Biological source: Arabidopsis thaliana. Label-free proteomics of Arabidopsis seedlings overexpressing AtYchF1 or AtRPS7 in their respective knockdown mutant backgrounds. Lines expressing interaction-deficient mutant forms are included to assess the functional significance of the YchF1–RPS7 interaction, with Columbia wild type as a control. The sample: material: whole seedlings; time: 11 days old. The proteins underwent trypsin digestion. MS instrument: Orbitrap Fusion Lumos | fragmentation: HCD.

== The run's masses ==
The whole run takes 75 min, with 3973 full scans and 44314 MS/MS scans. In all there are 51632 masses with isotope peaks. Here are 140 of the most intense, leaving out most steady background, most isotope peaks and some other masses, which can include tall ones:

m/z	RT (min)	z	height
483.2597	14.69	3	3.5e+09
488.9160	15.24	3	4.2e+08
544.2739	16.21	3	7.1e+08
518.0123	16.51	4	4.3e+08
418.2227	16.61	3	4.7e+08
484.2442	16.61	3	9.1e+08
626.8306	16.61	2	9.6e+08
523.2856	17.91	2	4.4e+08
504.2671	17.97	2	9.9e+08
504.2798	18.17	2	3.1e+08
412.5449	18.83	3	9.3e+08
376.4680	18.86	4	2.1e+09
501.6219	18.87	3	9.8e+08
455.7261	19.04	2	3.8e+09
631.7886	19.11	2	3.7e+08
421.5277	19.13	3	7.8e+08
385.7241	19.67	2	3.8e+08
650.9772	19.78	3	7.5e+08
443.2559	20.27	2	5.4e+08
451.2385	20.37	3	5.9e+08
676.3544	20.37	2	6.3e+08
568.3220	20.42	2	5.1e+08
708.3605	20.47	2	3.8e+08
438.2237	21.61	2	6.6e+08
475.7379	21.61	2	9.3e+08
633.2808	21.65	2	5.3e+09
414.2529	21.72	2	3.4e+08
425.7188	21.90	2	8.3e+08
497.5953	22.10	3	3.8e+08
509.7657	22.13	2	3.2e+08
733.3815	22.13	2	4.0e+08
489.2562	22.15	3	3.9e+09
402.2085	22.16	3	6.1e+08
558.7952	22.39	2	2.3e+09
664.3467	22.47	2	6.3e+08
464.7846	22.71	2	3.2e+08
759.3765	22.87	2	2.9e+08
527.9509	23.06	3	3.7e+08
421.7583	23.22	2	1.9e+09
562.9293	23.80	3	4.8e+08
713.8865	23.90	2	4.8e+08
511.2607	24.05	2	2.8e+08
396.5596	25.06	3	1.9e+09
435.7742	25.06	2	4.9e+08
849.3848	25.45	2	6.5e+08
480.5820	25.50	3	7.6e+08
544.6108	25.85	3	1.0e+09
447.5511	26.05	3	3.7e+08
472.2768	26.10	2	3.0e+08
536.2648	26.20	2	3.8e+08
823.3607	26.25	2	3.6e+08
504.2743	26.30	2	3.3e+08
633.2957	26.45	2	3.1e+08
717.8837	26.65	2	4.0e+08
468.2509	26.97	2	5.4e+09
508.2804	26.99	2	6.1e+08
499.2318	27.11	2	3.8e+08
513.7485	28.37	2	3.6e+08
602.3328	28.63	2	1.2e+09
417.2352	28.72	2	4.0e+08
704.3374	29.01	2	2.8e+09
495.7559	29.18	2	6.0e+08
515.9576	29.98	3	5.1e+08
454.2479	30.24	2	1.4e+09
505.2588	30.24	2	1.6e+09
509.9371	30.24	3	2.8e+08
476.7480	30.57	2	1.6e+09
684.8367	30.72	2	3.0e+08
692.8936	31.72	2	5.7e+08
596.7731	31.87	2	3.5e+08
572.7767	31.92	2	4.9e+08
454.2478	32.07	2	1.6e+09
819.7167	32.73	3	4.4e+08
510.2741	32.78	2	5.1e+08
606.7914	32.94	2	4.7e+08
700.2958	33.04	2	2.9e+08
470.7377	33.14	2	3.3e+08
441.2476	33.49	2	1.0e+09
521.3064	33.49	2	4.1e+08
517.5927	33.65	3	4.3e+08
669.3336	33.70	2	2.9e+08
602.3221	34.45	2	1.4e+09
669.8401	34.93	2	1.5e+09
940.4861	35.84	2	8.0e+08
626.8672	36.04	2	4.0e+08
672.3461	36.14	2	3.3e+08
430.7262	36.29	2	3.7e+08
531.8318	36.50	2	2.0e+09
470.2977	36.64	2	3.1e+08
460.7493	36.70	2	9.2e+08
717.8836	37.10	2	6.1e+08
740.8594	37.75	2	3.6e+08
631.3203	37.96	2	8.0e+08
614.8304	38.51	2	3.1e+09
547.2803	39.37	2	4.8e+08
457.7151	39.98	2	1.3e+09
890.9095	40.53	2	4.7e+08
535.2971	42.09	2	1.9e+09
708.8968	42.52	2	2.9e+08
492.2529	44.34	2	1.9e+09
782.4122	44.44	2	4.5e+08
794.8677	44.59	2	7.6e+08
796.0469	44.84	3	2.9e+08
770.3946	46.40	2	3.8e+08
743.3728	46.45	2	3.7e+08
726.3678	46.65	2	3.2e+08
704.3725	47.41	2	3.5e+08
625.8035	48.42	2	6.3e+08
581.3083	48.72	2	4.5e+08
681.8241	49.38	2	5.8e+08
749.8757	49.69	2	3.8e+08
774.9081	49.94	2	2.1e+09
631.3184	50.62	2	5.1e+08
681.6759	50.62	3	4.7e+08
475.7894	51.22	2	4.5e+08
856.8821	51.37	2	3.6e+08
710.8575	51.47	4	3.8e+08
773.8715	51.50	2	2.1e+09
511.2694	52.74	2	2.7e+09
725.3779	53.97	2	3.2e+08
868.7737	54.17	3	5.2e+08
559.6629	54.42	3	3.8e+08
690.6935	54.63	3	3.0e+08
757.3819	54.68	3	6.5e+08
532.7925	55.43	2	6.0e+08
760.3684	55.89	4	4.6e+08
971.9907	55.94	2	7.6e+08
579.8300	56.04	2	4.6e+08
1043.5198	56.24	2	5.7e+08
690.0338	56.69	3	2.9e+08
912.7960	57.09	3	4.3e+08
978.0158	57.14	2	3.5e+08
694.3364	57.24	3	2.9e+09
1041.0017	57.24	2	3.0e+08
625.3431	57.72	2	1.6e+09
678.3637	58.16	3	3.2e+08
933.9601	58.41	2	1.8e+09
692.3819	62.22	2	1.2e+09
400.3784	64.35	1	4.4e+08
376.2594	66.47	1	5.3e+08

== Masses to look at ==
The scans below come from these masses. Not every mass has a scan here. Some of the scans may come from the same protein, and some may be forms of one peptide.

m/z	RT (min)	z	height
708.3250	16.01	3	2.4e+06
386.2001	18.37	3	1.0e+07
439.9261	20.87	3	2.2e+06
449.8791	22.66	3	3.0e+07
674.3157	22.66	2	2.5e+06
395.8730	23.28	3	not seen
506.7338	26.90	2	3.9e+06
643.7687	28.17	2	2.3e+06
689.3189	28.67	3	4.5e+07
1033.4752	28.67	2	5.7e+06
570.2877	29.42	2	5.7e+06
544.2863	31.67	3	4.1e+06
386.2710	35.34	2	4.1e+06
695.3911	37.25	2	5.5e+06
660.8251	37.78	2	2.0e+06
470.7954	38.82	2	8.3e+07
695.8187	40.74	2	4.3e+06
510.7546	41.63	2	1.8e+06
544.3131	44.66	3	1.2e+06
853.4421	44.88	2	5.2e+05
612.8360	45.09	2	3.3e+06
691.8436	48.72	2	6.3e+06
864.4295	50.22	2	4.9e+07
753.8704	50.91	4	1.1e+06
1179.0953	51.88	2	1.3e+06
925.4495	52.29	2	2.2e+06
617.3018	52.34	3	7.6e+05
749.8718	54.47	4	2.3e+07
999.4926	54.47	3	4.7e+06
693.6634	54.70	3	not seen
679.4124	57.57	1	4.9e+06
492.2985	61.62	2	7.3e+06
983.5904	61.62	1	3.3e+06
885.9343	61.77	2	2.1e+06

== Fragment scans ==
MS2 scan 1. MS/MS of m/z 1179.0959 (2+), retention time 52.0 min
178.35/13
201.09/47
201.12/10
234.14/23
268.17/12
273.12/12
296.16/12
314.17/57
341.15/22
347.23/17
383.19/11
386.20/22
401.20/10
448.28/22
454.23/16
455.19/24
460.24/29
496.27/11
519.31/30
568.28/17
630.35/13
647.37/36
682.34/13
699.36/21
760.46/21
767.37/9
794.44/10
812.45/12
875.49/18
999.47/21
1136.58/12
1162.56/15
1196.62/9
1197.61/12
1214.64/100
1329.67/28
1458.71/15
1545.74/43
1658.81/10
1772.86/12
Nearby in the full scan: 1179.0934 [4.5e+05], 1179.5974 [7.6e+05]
Call: EAILSANLSEDPNQDIQATLSK (probable)
Ion assignments:
  201.09 b2+
  201.12 int. LS
  234.14 y2+
  273.12 int. SAN
  296.16 b3-H2O+
  314.17 b3+
  347.23 y3+
  386.20 int. LSAN
  448.28 y4+
  455.19 int. DPNQ
  496.27 b5-H2O+
  519.31 y5+
  568.28 int. PNQDI
  630.35 y6-NH3+
  647.37 y6+
  682.34 b7-NH3+
  699.36 b7+
  760.46 y7+
  794.44 b8-H2O+
  812.45 b8+
  875.49 y8+
  1196.62 y11-H2O+
  1197.61 y11-NH3+
  1214.64 y11+
  1329.67 y12+
  1458.71 y13+
  1545.74 y14+
  1658.81 y15+
  1772.86 y16+

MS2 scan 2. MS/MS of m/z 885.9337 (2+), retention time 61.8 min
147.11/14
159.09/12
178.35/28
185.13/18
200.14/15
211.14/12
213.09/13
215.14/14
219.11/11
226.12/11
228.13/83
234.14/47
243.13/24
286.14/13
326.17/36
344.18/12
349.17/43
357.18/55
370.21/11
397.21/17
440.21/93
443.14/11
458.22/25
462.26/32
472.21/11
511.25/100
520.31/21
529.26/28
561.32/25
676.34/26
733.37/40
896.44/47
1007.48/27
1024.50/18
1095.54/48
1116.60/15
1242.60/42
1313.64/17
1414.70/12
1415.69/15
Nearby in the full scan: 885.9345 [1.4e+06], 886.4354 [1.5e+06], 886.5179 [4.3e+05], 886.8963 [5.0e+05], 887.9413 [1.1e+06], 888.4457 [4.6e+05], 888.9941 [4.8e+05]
Call: [Carbamyl]-ALETAFAQYGDVIDSK (probable)
Ion assignments:
  147.11 y1+
  200.14 a2+
  215.14 int. LE-CO
  219.11 int. AF
  228.13 b2+
  234.14 y2+
  243.13 int. LE
  326.17 int. LET-H2O
  344.18 int. LET
  349.17 y3+
  357.18 b3+
  440.21 b4-H2O+
  458.22 b4+
  462.26 y4+
  511.25 b5-H2O+
  529.26 b5+
  561.32 y5+
  676.34 b6+
  733.37 y7+
  896.44 y8+
  1007.48 y9-NH3+
  1024.50 y9+
  1095.54 y10+
  1242.60 y11+
  1313.64 y12+
  1414.70 y13+

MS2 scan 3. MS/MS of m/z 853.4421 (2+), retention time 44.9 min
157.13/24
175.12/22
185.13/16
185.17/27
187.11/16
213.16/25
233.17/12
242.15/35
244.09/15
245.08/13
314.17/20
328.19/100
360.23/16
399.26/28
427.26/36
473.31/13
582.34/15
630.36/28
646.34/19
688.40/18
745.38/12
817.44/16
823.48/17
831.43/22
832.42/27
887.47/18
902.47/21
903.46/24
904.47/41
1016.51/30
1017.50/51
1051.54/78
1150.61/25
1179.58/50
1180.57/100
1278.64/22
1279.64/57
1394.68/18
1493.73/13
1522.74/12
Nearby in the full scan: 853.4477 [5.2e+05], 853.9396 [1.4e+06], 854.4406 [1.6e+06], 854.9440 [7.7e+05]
Call: no confident match
Some peaks fit a peptide that may have been co-isolated: ALGADEVFSESQLNVK (2+), giving b2+ 185.13, b3+ 242.15, y3+ 360.23, y4+ 473.31, y6+ 688.40, y7+ 817.44, y8+ 904.47, y9+ 1051.54, y10+ 1150.61, y12+ 1394.68, y14+ 1522.74

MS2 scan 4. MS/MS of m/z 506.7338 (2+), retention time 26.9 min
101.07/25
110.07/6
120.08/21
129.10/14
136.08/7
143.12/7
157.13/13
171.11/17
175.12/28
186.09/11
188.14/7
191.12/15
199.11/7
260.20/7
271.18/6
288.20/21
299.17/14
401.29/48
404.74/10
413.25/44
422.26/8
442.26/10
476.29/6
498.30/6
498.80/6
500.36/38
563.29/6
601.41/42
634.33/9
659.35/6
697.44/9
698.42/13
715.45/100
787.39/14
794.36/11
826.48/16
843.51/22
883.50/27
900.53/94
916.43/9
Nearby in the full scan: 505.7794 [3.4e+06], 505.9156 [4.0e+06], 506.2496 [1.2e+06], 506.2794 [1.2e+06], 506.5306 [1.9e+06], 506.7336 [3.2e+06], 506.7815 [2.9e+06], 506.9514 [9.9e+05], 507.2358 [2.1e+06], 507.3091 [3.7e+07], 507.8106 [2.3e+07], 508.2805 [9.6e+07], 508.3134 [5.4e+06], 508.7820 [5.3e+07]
Call: AFC[Carbamidomethyl]AGMDIK (probable)
Ion assignments:
  120.08 immonium F
  129.10 y1-H2O+
  191.12 a2+
  260.20 y2+
  563.29 y5+
  634.33 y6+
  794.36 y7+

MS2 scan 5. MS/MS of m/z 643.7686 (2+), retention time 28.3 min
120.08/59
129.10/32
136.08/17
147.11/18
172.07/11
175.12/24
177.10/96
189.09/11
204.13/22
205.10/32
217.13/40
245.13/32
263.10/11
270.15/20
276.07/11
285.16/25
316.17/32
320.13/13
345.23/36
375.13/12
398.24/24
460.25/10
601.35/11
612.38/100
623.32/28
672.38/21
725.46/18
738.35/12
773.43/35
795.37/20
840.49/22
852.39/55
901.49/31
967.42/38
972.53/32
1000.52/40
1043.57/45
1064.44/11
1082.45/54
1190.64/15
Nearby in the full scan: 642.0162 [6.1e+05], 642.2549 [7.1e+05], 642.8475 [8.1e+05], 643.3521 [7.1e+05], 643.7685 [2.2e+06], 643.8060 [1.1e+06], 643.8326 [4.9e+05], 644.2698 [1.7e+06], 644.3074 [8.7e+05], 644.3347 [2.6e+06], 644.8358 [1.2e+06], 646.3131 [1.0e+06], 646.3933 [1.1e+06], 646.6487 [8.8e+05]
Call: GFDDGGDYDGIR (confident)
Ion assignments:
  120.08 immonium F
  136.08 immonium Y
  175.12 y1+
  177.10 a2+
  205.10 b2+
  263.10 int. FD
  320.13 b3+
  345.23 y3+
  460.25 y4+
  623.32 y5+
  738.35 y6+
  795.37 y7+
  852.39 y8+
  967.42 y9+
  1064.44 y10-H2O+
  1082.45 y10+
Another precursor seems to contribute: STVC[Carbamidomethyl]DIPPTGLK (2+), giving y1+ 147.11, b2+ 189.09, y6+ 612.38, y7+ 725.46, y8+ 840.49, y9+ 1000.52

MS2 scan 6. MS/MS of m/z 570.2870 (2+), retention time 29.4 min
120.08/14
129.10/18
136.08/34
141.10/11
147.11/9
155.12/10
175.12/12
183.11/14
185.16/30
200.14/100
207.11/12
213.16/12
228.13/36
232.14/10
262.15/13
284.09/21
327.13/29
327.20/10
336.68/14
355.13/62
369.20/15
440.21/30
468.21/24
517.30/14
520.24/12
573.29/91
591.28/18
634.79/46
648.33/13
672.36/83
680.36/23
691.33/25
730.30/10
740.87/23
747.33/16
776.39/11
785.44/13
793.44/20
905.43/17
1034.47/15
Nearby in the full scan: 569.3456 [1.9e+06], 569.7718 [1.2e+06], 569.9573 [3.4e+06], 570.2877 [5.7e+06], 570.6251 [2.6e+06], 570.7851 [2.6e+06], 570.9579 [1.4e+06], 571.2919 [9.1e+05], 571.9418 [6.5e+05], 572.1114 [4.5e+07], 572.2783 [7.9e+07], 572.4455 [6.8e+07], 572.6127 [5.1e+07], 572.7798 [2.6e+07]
Call: [Gln->pyro-Glu]-QGDAIVGFHGR (probable)
Ion assignments:
  120.08 immonium F
  175.12 y1+
  232.14 y2+
  284.09 b3+
  327.13 a4+
  336.68 y6++
  355.13 b4+
  369.20 y3+
  440.21 a5+
  468.21 b5+
  573.29 y5+
  672.36 y6+
  785.44 y7+
Another precursor seems to contribute: NIVISFEEQKEESR (3+), giving b2+ 228.13, y2+ 262.15, b3+ 327.20, y4+ 520.24, y5+ 648.33, y6+ 776.39, y7+ 905.43, y8+ 1034.47

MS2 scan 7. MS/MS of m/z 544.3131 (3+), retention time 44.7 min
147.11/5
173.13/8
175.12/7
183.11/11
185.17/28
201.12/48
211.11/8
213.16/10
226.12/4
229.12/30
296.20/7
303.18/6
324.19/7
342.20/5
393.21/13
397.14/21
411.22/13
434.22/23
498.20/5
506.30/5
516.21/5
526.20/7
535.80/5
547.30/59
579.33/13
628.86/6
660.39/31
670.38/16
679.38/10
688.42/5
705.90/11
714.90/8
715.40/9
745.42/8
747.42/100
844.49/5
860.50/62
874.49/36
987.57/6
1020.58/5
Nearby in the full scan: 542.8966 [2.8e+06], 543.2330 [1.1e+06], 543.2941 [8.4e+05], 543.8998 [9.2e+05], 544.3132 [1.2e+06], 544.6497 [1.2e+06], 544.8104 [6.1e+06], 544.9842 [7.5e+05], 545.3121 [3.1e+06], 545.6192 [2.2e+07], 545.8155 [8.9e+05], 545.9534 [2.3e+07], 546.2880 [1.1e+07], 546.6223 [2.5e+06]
Call: ASTLLHQIGVHVTAIA (probable)
Ion assignments:
  303.18 b6-H2O++
  579.33 b11++
  628.86 b12++
  670.38 b13-H2O++
  679.38 b13++
  705.90 b14-H2O++
  714.90 b14++
  715.40 b14++ iso1
  1020.58 b10+
Another precursor seems to contribute: EVISILMQR (2+), giving y1+ 175.12, b2+ 229.12, b3+ 342.20, y3+ 434.22, y4+ 547.30, y5+ 660.39, y6+ 747.42, y7+ 860.50

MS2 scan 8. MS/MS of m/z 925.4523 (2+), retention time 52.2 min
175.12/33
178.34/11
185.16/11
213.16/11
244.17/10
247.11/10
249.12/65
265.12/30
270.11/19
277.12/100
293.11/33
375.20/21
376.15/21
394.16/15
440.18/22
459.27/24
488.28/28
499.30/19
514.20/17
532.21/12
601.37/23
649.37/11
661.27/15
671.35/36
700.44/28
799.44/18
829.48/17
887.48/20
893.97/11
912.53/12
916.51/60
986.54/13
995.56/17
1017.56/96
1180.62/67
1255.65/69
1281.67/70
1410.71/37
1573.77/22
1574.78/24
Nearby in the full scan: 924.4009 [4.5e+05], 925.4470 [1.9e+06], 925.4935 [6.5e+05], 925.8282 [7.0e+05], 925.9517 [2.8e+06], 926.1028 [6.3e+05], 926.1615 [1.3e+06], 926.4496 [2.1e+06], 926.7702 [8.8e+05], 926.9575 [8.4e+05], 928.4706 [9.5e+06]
Call: FEYETYTSEVILAER (probable)
Ion assignments:
  175.12 y1+
  185.16 int. VI-CO
  213.16 int. VI
  247.11 int. TY-H2O
  249.12 a2+
  265.12 int. TY
  277.12 b2+
  293.11 int. EY
  375.20 y3+
  376.15 int. YET-H2O
  394.16 int. YET
  440.18 b3+
  488.28 y4+
  601.37 y5+
  700.44 y6+
  829.48 y7+
  916.51 y8+
  1017.56 y9+
  1180.62 y10+
  1281.67 y11+
  1410.71 y12+
  1573.77 y13+
  1574.78 y13+ iso1

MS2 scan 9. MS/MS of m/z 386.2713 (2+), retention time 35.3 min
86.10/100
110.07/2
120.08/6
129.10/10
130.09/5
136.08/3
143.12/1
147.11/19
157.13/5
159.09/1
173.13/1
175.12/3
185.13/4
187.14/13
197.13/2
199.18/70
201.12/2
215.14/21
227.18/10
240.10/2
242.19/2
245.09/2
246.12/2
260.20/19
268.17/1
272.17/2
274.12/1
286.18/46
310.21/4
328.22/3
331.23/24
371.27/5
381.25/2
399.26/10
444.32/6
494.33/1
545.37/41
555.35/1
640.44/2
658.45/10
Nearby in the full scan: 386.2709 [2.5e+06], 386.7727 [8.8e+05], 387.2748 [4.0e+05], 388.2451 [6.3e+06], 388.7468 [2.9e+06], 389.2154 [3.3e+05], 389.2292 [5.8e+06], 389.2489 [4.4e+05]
Call: LITIAIK (possible); ILTIALK (possible)
Ion assignments under the best match:
  86.10 immonium L/I
  129.10 y1-H2O+
  130.09 y1-NH3+
  147.11 y1+
  157.13 int. IA-CO
  185.13 int. IA
  187.14 int. IT-CO
  197.13 int. IT-H2O
  199.18 a2+
  215.14 int. IT
  227.18 b2+
  242.19 y2-H2O+
  260.20 y2+
  268.17 int. TIA-H2O
  286.18 int. TIA
  310.21 b3-H2O+
  328.22 b3+
  331.23 y3+
  399.26 int. ITIA
  444.32 y4+
  494.33 b5-H2O+
  545.37 y5+
  640.44 y6-H2O+
  658.45 y6+

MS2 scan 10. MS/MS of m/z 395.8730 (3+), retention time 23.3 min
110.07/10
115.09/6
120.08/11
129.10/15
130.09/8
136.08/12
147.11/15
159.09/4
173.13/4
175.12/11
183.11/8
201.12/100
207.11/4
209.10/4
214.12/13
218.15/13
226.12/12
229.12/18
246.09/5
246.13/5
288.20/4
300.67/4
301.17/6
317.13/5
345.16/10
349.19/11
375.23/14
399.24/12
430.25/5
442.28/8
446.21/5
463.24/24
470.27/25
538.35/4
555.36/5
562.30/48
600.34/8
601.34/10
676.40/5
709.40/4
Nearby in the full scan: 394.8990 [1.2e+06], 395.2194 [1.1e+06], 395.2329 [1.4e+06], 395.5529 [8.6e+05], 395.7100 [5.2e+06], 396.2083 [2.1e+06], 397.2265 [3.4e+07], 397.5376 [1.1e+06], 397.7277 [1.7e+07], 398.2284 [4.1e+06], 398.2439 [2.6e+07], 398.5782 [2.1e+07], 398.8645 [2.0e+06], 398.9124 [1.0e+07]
Call: not identified

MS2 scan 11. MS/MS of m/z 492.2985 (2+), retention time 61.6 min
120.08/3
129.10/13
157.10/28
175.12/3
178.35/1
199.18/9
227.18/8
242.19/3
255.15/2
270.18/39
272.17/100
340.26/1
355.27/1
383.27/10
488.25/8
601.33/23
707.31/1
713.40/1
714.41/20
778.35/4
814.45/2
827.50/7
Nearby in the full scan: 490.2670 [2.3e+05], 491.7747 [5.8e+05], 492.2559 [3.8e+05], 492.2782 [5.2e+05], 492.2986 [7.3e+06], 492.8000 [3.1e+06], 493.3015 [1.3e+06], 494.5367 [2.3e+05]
Call: [Carbamyl]-LLILTDPR (probable)
Ion assignments:
  129.10 a1+
  157.10 b1+
  175.12 y1+
  199.18 int. LI-CO
  227.18 int. LI
  242.19 a2+
  255.15 y2-NH3+
  270.18 b2+
  272.17 y2+
  340.26 int. LIL
  355.27 a3+
  383.27 b3+
  488.25 y4+
  601.33 y5+
  714.41 y6+
  827.50 y7+

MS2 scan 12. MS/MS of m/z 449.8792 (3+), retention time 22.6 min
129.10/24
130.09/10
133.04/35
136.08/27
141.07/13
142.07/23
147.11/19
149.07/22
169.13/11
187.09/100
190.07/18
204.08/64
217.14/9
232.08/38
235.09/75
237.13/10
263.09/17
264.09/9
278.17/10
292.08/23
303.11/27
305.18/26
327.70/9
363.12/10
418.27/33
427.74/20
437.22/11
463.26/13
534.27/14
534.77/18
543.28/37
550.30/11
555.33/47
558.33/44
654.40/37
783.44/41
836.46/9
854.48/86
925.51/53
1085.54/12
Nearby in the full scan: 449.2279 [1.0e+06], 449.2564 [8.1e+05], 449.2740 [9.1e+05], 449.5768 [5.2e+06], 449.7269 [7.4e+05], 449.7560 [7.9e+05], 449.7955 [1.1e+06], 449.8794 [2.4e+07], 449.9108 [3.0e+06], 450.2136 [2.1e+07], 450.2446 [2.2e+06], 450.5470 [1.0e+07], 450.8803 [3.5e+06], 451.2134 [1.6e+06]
Call: MMC[Carbamidomethyl]AAEVHLGTK (confident)
Ion assignments:
  129.10 y1-H2O+
  130.09 y1-NH3+
  133.04 immonium C(cam)
  147.11 y1+
  204.08 int. C[Carbamidomethyl]A-CO
  232.08 int. C[Carbamidomethyl]A
  235.09 a2+
  263.09 b2+
  264.09 int. MC[Carbamidomethyl]-CO
  278.17 y5++
  292.08 int. MC[Carbamidomethyl]
  303.11 int. C[Carbamidomethyl]AA
  305.18 y3+
  327.70 y6++
  363.12 int. MC[Carbamidomethyl]A
  418.27 y4+
  427.74 y8++
  437.22 int. AEVH
  463.26 y9++
  534.27 y10-H2O++
  534.77 y10-NH3++
  543.28 y10++
  555.33 y5+
  654.40 y6+
  783.44 y7+
  836.46 y8-H2O+
  854.48 y8+
  925.51 y9+
  1085.54 y10+

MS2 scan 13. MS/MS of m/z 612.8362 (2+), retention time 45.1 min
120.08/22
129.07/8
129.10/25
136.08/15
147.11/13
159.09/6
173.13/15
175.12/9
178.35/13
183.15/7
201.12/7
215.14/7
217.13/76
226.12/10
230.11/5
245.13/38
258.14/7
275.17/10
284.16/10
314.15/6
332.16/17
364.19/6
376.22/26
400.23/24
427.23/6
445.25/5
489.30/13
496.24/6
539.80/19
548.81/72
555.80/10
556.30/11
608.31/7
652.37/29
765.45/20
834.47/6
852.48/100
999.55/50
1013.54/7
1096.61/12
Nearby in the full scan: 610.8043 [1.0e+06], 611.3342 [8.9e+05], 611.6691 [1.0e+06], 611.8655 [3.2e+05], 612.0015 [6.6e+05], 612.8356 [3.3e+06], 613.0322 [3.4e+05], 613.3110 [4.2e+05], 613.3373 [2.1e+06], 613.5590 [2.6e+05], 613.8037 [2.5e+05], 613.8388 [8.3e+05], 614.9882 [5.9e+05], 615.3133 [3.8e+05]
Call: GAPFSLYLTQK (confident)
Ion assignments:
  120.08 immonium F
  129.07 b2+
  129.10 y1-H2O+
  136.08 immonium Y
  147.11 y1+
  173.13 int. SL-CO
  201.12 int. SL
  215.14 int. LT
  217.13 int. PF-CO
  226.12 b3+
  230.11 int. TQ
  245.13 int. PF
  258.14 y2-NH3+
  275.17 y2+
  314.15 int. PFS-H2O
  332.16 int. PFS
  364.19 int. SLY
  376.22 y3+
  445.25 int. PFSL
  489.30 y4+
  539.80 y9-H2O++
  548.81 y9++
  608.31 int. PFSLY
  652.37 y5+
  765.45 y6+
  834.47 y7-H2O+
  852.48 y7+
  999.55 y8+
  1096.61 y9+

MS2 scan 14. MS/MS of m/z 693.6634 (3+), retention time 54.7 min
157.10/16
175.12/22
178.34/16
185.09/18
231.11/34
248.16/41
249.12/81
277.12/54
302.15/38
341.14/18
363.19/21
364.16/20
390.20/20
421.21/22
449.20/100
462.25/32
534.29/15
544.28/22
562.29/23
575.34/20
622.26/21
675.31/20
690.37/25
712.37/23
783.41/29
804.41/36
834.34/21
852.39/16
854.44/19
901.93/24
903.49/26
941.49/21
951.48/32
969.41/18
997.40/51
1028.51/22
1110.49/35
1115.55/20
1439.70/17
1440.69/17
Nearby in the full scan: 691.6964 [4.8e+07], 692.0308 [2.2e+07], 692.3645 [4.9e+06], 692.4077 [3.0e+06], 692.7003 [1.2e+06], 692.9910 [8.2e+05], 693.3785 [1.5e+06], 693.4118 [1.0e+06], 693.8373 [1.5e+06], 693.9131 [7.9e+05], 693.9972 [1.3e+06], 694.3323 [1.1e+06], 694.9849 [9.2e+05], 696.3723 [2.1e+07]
Call: EFPEHPDYLFNDIVDTK (confident)
Ion assignments:
  248.16 y2+
  249.12 a2+
  277.12 b2+
  363.19 y3+
  364.16 int. PEH
  462.25 y4+
  575.34 y5+
  622.26 b5-H2O+
  690.37 y6+
  804.41 y7+
  834.34 b7-H2O+
  901.93 y15++
  951.48 y8+
  997.40 b8-H2O+
  1110.49 b9-H2O+
  1439.70 y12+

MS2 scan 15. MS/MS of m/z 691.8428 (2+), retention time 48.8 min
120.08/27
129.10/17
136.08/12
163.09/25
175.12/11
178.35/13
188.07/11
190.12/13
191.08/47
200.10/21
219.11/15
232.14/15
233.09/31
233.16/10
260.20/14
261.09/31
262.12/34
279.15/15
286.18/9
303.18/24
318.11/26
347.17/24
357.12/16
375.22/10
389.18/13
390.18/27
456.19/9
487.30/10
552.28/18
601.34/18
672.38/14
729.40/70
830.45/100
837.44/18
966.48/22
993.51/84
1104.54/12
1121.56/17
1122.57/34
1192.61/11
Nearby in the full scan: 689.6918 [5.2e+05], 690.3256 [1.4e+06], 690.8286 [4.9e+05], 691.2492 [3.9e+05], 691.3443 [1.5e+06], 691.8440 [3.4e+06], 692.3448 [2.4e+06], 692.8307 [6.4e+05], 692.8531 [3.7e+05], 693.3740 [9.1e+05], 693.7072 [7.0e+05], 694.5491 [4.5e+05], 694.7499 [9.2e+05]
Call: [Carbamyl]-FAQYTGANAIAGR (probable)
Ion assignments:
  120.08 immonium F
  136.08 immonium Y
  163.09 a1+
  175.12 y1+
  191.08 b1+
  200.10 int. AQ
  232.14 y2+
  262.12 b2+
  303.18 y3+
  390.18 b3+
  487.30 y5+
  552.28 y11-H2O++
  601.34 y6+
  672.38 y7+
  729.40 y8+
  830.45 y9+
  993.51 y10+
  1104.54 y11-NH3+
  1121.56 y11+
  1192.61 y12+

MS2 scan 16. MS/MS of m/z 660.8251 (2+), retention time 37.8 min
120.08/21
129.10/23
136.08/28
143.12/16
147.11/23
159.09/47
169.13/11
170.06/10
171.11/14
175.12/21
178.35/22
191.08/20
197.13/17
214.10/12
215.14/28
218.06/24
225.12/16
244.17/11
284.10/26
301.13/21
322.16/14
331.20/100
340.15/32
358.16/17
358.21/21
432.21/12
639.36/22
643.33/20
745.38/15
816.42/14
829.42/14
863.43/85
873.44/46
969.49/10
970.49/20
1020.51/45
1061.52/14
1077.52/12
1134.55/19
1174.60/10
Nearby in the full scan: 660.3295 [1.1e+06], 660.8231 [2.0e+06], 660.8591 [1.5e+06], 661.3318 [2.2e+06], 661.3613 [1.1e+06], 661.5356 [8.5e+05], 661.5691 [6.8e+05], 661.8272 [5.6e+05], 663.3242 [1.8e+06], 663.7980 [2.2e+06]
Call: WNFGANEVVER (probable)
Ion assignments:
  120.08 immonium F
  159.09 immonium W
  175.12 y1+
  284.10 b2-NH3+
  301.13 b2+
  745.38 y6+
  816.42 y7+
  873.44 y8+
  1020.51 y9+
  1134.55 y10+

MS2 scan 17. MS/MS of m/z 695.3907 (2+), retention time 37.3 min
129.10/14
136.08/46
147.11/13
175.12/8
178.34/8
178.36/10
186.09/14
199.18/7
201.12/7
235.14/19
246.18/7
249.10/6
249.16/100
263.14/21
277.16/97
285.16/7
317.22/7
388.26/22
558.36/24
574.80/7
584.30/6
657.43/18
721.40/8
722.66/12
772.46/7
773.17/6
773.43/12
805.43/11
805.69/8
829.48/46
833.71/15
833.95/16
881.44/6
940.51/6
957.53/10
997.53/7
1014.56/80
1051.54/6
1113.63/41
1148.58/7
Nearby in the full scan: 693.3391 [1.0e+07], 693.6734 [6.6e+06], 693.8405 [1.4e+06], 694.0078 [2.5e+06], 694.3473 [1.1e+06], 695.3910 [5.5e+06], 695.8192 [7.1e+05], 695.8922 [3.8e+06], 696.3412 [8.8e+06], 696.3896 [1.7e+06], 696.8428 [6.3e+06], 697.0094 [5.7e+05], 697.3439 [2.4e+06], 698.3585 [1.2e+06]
Call: IYVGQGDVGIAAVK (confident)
Ion assignments:
  129.10 y1-H2O+
  136.08 immonium Y
  147.11 y1+
  186.09 int. GQ
  235.14 int. YV-CO
  246.18 y2+
  249.16 a2+
  263.14 int. YV
  277.16 b2+
  285.16 int. VGQ
  317.22 y3+
  388.26 y4+
  558.36 y6+
  657.43 y7+
  772.46 y8+
  829.48 y9+
  940.51 y10-NH3+
  957.53 y10+
  997.53 y11-NH3+
  1014.56 y11+
  1113.63 y12+

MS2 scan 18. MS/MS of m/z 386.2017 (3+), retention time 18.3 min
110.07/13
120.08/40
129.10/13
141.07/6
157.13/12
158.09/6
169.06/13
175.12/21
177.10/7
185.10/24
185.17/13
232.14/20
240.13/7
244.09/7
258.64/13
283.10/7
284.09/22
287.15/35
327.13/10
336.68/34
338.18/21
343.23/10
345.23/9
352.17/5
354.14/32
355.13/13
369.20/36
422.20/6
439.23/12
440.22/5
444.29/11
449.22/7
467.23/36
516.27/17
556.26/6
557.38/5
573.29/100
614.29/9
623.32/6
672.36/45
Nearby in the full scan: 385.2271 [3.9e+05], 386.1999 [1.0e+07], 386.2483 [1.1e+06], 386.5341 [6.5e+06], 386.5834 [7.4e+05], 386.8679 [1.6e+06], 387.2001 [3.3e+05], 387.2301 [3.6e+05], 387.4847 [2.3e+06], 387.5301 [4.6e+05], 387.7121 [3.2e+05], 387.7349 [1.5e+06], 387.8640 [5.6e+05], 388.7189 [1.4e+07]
Compared with scan 6, this peptide measures about 17.02 Da heavier. Shared peaks include that scan's y1+, y2+, y3+, y5+, y6+ and y6++.
Call: QGDAIVGFHGR (confident)
Ion assignments:
  110.07 immonium H
  120.08 immonium F
  158.09 a2+
  169.06 b2-NH3+
  175.12 y1+
  185.10 y3++
  232.14 y2+
  244.09 int. GDA
  258.64 y4++
  283.10 b3-H2O+
  284.09 b3-NH3+
  287.15 y5++
  336.68 y6++
  352.17 y3-NH3+
  354.14 b4-H2O+
  355.13 b4-NH3+
  369.20 y3+
  467.23 b5-H2O+
  516.27 y4+
  556.26 y5-NH3+
  573.29 y5+
  623.32 b7-H2O+
  672.36 y6+

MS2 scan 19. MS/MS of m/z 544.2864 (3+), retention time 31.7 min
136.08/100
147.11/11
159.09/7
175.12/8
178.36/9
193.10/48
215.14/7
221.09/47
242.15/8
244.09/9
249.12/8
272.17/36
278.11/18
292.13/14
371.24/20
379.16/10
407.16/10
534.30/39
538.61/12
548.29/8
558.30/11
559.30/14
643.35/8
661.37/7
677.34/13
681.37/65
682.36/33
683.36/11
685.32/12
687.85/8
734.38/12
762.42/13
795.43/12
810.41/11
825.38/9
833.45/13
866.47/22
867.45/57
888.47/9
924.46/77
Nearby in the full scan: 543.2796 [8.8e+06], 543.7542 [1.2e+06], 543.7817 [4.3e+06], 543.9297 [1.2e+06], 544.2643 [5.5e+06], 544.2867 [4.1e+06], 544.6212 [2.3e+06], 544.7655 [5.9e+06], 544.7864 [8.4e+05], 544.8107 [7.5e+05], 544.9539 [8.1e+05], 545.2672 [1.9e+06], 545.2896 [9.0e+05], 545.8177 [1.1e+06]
Call: SKPENELATLNGVMK (probable)
Ion assignments:
  147.11 y1+
  538.61 p-NH3+++
  548.29 y5+
  661.37 y6+
  685.32 b6+
  762.42 y7+
  833.45 y8+
Another precursor seems to contribute: YGGEFYVPR (2+), giving y1+ 175.12, b2+ 221.09, y2+ 272.17, b3+ 278.11, y3+ 371.24, b4+ 407.16, y4+ 534.30, y5+ 681.37, y6+ 810.41, y8+ 924.46

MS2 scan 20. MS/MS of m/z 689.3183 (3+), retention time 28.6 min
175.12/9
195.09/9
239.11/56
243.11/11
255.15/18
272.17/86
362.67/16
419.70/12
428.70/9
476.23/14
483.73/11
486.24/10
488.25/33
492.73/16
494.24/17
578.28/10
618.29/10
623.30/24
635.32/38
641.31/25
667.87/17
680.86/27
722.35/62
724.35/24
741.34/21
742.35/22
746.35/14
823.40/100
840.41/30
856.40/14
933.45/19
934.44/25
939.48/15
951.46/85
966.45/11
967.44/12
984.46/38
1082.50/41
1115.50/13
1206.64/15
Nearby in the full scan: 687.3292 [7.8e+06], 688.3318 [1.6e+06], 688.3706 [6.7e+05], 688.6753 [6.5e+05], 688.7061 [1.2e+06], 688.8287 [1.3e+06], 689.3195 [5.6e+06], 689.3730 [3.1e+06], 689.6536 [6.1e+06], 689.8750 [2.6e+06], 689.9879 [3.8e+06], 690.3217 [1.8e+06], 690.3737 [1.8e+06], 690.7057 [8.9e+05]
Call: HTPGTFTNQMQTSFSEPR (confident)
Ion assignments:
  175.12 y1+
  239.11 b2+
  243.11 int. NQ
  255.15 y2-NH3+
  272.17 y2+
  362.67 b7-H2O++
  419.70 b8-H2O++
  428.70 b8++
  476.23 y8++
  483.73 b9-H2O++
  488.25 y4+
  492.73 b9++
  494.24 b5+
  618.29 y5-NH3+
  623.30 b6-H2O+
  635.32 y5+
  641.31 b6+
  722.35 y6+
  724.35 b7-H2O+
  742.35 b7+
  823.40 y7+
  856.40 b8+
  933.45 y8-H2O+
  934.44 y8-NH3+
  951.46 y8+
  966.45 b9-H2O+
  967.44 b9-NH3+
  984.46 b9+
  1082.50 y9+
  1115.50 b10+

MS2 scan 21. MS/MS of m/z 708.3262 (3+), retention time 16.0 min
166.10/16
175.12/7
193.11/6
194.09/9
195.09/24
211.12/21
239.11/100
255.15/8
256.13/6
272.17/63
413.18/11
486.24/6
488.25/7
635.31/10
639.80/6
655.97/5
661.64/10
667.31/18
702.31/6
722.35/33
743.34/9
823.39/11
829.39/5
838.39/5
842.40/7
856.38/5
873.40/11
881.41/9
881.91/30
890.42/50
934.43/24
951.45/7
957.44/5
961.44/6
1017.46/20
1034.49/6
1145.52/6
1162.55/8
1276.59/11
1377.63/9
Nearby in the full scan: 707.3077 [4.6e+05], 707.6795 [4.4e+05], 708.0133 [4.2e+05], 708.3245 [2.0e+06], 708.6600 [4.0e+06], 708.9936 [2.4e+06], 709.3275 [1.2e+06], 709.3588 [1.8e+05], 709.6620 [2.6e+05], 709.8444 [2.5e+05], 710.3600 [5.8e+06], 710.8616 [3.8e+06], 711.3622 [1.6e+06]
Call: HTPGTFTNQM[Carbamidomethyl]QTSFSEPR (unlikely); [Carbamidomethyl]-HTPGTFTNQMQTSFSEPR (unlikely)
Ion assignments under the best match:
  175.12 y1+
  211.12 a2+
  239.11 b2+
  255.15 y2-NH3+
  256.13 int. TPG
  272.17 y2+
  488.25 y4+
  635.31 y5+
  722.35 y6+
  823.39 y7+
  838.39 b8-H2O+
  934.43 y8-NH3+
  951.45 y8+

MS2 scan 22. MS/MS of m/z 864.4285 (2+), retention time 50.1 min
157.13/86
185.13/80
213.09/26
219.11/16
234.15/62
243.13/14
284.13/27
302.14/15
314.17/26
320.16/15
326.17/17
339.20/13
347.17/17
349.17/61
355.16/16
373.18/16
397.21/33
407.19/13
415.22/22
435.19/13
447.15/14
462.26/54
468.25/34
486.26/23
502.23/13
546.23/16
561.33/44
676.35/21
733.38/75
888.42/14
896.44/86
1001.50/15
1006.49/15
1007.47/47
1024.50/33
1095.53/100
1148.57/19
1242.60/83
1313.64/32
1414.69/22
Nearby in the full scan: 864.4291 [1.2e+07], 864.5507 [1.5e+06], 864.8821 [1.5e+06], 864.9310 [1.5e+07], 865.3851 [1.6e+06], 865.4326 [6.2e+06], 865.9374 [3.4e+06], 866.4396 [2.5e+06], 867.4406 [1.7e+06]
Against scan 2, this peptide measures about 43.01 Da lighter. Shared peaks include scan 2's y5+, y7+, y8+, y9+, y10+, y11+, y12+ and y13+. Moved by the same mass: scan 2's b2+ to 185.13, b3+ to 314.17, b4+ to 415.22, b5+ to 486.26.
Call: ALETAFAQYGDVIDSK (confident)
Ion assignments:
  157.13 a2+
  185.13 b2+
  219.11 int. AF
  234.15 y2+
  243.13 int. LE
  284.13 int. ETA-H2O
  302.14 int. ETA
  314.17 b3+
  320.16 int. TAF
  347.17 int. FAQ
  349.17 y3+
  397.21 b4-H2O+
  415.22 b4+
  435.19 int. YGDV
  462.26 y4+
  468.25 b5-H2O+
  486.26 b5+
  561.33 y5+
  676.35 y6+
  733.38 y7+
  896.44 y8+
  1006.49 y9-H2O+
  1007.47 y9-NH3+
  1024.50 y9+
  1095.53 y10+
  1242.60 y11+
  1313.64 y12+
  1414.69 y13+

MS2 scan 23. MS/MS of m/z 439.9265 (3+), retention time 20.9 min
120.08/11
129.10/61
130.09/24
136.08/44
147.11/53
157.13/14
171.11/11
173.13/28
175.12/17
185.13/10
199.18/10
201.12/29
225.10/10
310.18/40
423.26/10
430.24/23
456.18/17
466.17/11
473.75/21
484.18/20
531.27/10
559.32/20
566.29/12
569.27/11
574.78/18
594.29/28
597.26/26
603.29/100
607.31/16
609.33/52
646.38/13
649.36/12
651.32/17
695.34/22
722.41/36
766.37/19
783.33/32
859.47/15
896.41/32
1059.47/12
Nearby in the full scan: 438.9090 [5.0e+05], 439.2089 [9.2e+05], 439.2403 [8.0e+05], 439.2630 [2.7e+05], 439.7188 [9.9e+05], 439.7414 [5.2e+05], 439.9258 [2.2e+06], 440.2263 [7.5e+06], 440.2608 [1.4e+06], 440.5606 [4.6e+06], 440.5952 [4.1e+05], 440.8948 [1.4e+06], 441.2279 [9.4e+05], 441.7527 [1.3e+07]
Call: SIKETIEELKK (probable)
Ion assignments:
  129.10 y1-H2O+
  130.09 y1-NH3+
  147.11 y1+
  173.13 a2+
  201.12 b2+
  559.32 b5+
  646.38 y5+
Another precursor seems to contribute: IGSDSHIGEIYK (3+), giving b2+ 171.11, y2+ 310.18, y3+ 423.26, b6+ 597.26, y5+ 609.33, y6+ 722.41, y7+ 859.47, b9+ 896.41

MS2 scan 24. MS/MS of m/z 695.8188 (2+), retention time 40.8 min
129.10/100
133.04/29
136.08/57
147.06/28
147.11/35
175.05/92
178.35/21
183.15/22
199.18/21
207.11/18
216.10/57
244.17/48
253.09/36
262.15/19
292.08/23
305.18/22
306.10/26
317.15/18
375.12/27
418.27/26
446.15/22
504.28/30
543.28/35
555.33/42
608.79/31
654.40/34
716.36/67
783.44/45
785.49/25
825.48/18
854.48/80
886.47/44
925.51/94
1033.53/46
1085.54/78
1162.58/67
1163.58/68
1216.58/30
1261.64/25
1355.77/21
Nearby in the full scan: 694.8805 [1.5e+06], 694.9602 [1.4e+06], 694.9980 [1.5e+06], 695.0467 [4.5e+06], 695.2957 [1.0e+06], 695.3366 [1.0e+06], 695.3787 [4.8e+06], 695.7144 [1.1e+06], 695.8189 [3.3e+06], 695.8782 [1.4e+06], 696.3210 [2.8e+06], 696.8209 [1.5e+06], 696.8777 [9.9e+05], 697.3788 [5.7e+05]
Relative to scan 12, the neutral mass is about 43.01 Da heavier. The peaks in common include scan 12's y4+, y5+, y6+, y7+, y8+, y9+, y10+ and y10++. Shifted by that mass: that scan's b2+ to 306.10.
Call: [Carbamyl]-MMC[Carbamidomethyl]AAEVHLGTK (probable)
Ion assignments:
  129.10 y1-H2O+
  133.04 immonium C(cam)
  147.06 a1+
  147.11 y1+
  175.05 b1+
  292.08 int. MC[Carbamidomethyl]
  305.18 y3+
  306.10 b2+
  418.27 y4+
  543.28 y10++
  555.33 y5+
  608.79 y11++
  654.40 y6+
  783.44 y7+
  854.48 y8+
  925.51 y9+
  1085.54 y10+
  1216.58 y11+

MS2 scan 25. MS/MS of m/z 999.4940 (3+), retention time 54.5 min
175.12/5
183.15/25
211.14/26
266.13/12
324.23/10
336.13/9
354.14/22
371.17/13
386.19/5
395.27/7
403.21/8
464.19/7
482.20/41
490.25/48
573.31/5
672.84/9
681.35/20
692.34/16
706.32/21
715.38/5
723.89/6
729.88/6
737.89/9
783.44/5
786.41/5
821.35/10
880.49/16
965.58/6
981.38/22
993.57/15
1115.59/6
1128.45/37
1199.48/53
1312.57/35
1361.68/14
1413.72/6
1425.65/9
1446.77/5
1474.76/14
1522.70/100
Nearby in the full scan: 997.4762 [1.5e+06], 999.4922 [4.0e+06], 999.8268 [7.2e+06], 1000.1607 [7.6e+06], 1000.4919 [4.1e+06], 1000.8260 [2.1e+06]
Call: TDHQPIKEGALGNIPIIAFC[Carbamidomethyl]DTDSPMR (confident)
Ion assignments:
  175.12 y1+
  183.15 int. PI-CO
  211.14 int. PI
  266.13 int. HQ
  324.23 int. IPI
  336.13 b3-H2O+
  354.14 b3+
  386.19 y3-NH3+
  395.27 int. PIIA
  403.21 y3+
  464.19 b4-H2O+
  482.20 b4+
  490.25 y4+
  672.84 b13-NH3++
  681.35 b13++
  692.34 b6+
  706.32 y6+
  737.89 b14++
  786.41 b15++
  821.35 y7+
  981.38 y8+
  1128.45 y9+
  1199.48 y10+
  1312.57 y11+
  1361.68 b13+
  1425.65 y12+
  1446.77 a14+
  1474.76 b14+
  1522.70 y13+

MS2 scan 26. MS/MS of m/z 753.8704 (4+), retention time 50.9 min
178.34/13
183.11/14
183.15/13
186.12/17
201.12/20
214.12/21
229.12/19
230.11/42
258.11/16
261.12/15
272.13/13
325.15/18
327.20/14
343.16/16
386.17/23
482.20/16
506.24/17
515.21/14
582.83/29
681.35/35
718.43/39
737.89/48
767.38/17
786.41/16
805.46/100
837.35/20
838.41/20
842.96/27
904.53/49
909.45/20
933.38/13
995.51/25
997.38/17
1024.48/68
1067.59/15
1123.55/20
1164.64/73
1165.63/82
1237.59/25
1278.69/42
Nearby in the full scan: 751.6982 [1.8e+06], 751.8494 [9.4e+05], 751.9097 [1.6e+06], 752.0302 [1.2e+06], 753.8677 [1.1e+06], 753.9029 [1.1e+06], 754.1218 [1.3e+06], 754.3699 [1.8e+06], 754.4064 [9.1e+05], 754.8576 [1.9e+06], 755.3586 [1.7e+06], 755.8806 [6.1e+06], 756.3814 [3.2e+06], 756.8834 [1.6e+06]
Compared with scan 25, this peptide measures about 15.99 Da heavier. Recurring here: that scan's b4+, b13++, b14++ and b15++. Moved by the same mass: that scan's y4+ to 506.24, y7+ to 837.35, y8+ to 997.38.
Call: TDHQPIKEGALGNIPIIAFC[Carbamidomethyl]DTDSPM[Oxidation]R (probable)
Ion assignments:
  482.20 b4+
  506.24 y4+
  681.35 b13++
  737.89 b14++
  786.41 b15++
  837.35 y7+
  842.96 b16++
  933.38 y8-CH4SO+
  997.38 y8+

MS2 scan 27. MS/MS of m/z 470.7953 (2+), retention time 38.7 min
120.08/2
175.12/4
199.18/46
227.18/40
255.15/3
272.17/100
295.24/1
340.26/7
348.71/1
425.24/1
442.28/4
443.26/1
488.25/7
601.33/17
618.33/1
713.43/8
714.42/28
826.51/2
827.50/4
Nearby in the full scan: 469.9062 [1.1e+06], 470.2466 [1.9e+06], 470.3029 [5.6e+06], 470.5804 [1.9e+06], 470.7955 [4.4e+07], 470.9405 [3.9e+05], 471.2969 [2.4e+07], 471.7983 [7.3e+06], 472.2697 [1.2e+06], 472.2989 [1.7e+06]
Relative to scan 11, this peptide measures about 43.01 Da lighter. Recurring here: that scan's y1+, y2+, y4+, y5+, y6+ and y7+. Shifted by that mass: scan 11's b2+ to 227.18, b3+ to 340.26.
Call: LLILTDPR (confident)
Ion assignments:
  175.12 y1+
  199.18 a2+
  227.18 b2+
  255.15 y2-NH3+
  272.17 y2+
  340.26 b3+
  348.71 y6-H2O++
  488.25 y4+
  601.33 y5+
  714.42 y6+
  827.50 y7+

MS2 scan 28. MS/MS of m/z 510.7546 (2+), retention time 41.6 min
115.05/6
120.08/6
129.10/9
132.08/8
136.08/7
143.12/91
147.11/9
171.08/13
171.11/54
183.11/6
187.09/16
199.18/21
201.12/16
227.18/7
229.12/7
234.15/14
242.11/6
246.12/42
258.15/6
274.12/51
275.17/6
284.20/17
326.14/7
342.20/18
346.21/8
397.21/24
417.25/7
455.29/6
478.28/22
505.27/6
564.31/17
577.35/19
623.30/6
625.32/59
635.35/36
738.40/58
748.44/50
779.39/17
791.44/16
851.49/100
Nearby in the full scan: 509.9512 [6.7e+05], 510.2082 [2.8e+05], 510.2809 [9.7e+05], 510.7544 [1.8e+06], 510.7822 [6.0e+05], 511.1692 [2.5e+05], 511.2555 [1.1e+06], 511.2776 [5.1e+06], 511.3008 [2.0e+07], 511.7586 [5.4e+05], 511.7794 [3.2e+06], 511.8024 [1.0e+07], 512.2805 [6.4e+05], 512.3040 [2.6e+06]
Call: [Acetyl]-AGAGVDDFVK (probable)
Ion assignments:
  120.08 immonium F
  129.10 y1-H2O+
  147.11 y1+
  171.08 b2+
  242.11 b3+
  623.30 y5+
  779.39 y7+
Another precursor seems to contribute: SWLAFAAQK (2+), giving b2+ 274.12, y2+ 275.17, y3+ 346.21, y4+ 417.25, y5+ 564.31, y6+ 635.35, y7+ 748.44

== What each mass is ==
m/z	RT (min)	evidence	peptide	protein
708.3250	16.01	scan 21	HTPGTFTNQM[Carbamidomethyl]QTSFSEPR (only a guess)	RPSaA (or a close relative), if the peptide is right
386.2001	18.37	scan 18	QGDAIVGFHGR	JAL11
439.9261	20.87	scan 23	SIKETIEELKK	At4g13360
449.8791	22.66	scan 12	MMC[Carbamidomethyl]AAEVHLGTK	RPSaA
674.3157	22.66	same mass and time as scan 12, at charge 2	MMC[Carbamidomethyl]AAEVHLGTK	RPSaA
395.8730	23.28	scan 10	unknown	-
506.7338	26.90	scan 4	AFC[Carbamidomethyl]AGMDIK	At4g13360 (or a close relative)
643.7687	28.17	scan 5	GFDDGGDYDGIR	JAL11
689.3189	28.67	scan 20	HTPGTFTNQMQTSFSEPR	RPSaA (or a close relative)
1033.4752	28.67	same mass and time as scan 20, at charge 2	HTPGTFTNQMQTSFSEPR	RPSaA (or a close relative)
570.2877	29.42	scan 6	[Gln->pyro-Glu]-QGDAIVGFHGR	JAL11
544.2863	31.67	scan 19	SKPENELATLNGVMK	At4g13360
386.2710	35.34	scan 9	LITIAIK (I or L uncertain)	rps18 (or a close relative)
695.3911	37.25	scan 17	IYVGQGDVGIAAVK	JAL11
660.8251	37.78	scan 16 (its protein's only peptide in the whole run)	WNFGANEVVER	hypothetical protein (A0A7G2FDU6) (rests on one peptide)
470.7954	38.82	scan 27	LLILTDPR	RPSaA (or a close relative)
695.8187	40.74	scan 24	[Carbamyl]-MMC[Carbamidomethyl]AAEVHLGTK	RPSaA
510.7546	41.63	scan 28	[Acetyl]-AGAGVDDFVK	At4g13360
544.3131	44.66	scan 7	ASTLLHQIGVHVTAIA	JAL11
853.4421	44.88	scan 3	unknown	-
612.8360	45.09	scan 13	GAPFSLYLTQK	At4g13360
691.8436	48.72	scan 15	[Carbamyl]-FAQYTGANAIAGR	RPSaA
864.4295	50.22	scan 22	ALETAFAQYGDVIDSK	RBG7
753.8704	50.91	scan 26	TDHQPIKEGALGNIPIIAFC[Carbamidomethyl]DTDSPM[Oxidation]R	RPSaA
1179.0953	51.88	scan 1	EAILSANLSEDPNQDIQATLSK	At4g13360
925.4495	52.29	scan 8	FEYETYTSEVILAER	JAL11
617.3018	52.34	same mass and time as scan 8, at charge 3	FEYETYTSEVILAER	JAL11
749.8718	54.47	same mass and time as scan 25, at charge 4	TDHQPIKEGALGNIPIIAFC[Carbamidomethyl]DTDSPMR	RPSaA
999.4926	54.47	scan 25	TDHQPIKEGALGNIPIIAFC[Carbamidomethyl]DTDSPMR	RPSaA
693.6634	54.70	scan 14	EFPEHPDYLFNDIVDTK	NIT3
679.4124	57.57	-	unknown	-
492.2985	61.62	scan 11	[Carbamyl]-LLILTDPR	RPSaA (or a close relative)
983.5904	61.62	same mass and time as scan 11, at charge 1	[Carbamyl]-LLILTDPR	RPSaA (or a close relative)
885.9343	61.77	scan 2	[Carbamyl]-ALETAFAQYGDVIDSK	RBG7

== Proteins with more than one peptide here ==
- Scans 1, 4, 13, 19, 23 and 28: 6 peptides of 3-hydroxyisobutyryl-CoA hydrolase-like protein 3, mitochondrial (At4g13360, Q9T0K7). These scans cover residues 42-51, 106-114, 245-266, 293-303, 326-336 and 346-360 of its 421 residues. 1 of the peptides could also come from a close relative.
- Scans 5, 6, 7, 8, 17 and 18: 5 peptides of Jacalin-related lectin 11 (JAL11, Q5XF82). These scans cover residues 160-171, 266-276, 323-351 and 429-444 of its 444 residues.
- Scans 11, 12, 15, 20, 24, 25, 26 and 27: 5 peptides of Small ribosomal subunit protein uS2z (RPSaA, Q08682). These scans cover residues 21-32 and 94-159 of its 298 residues. 2 of the peptides could also come from a close relative. Scan 21 may belong here too.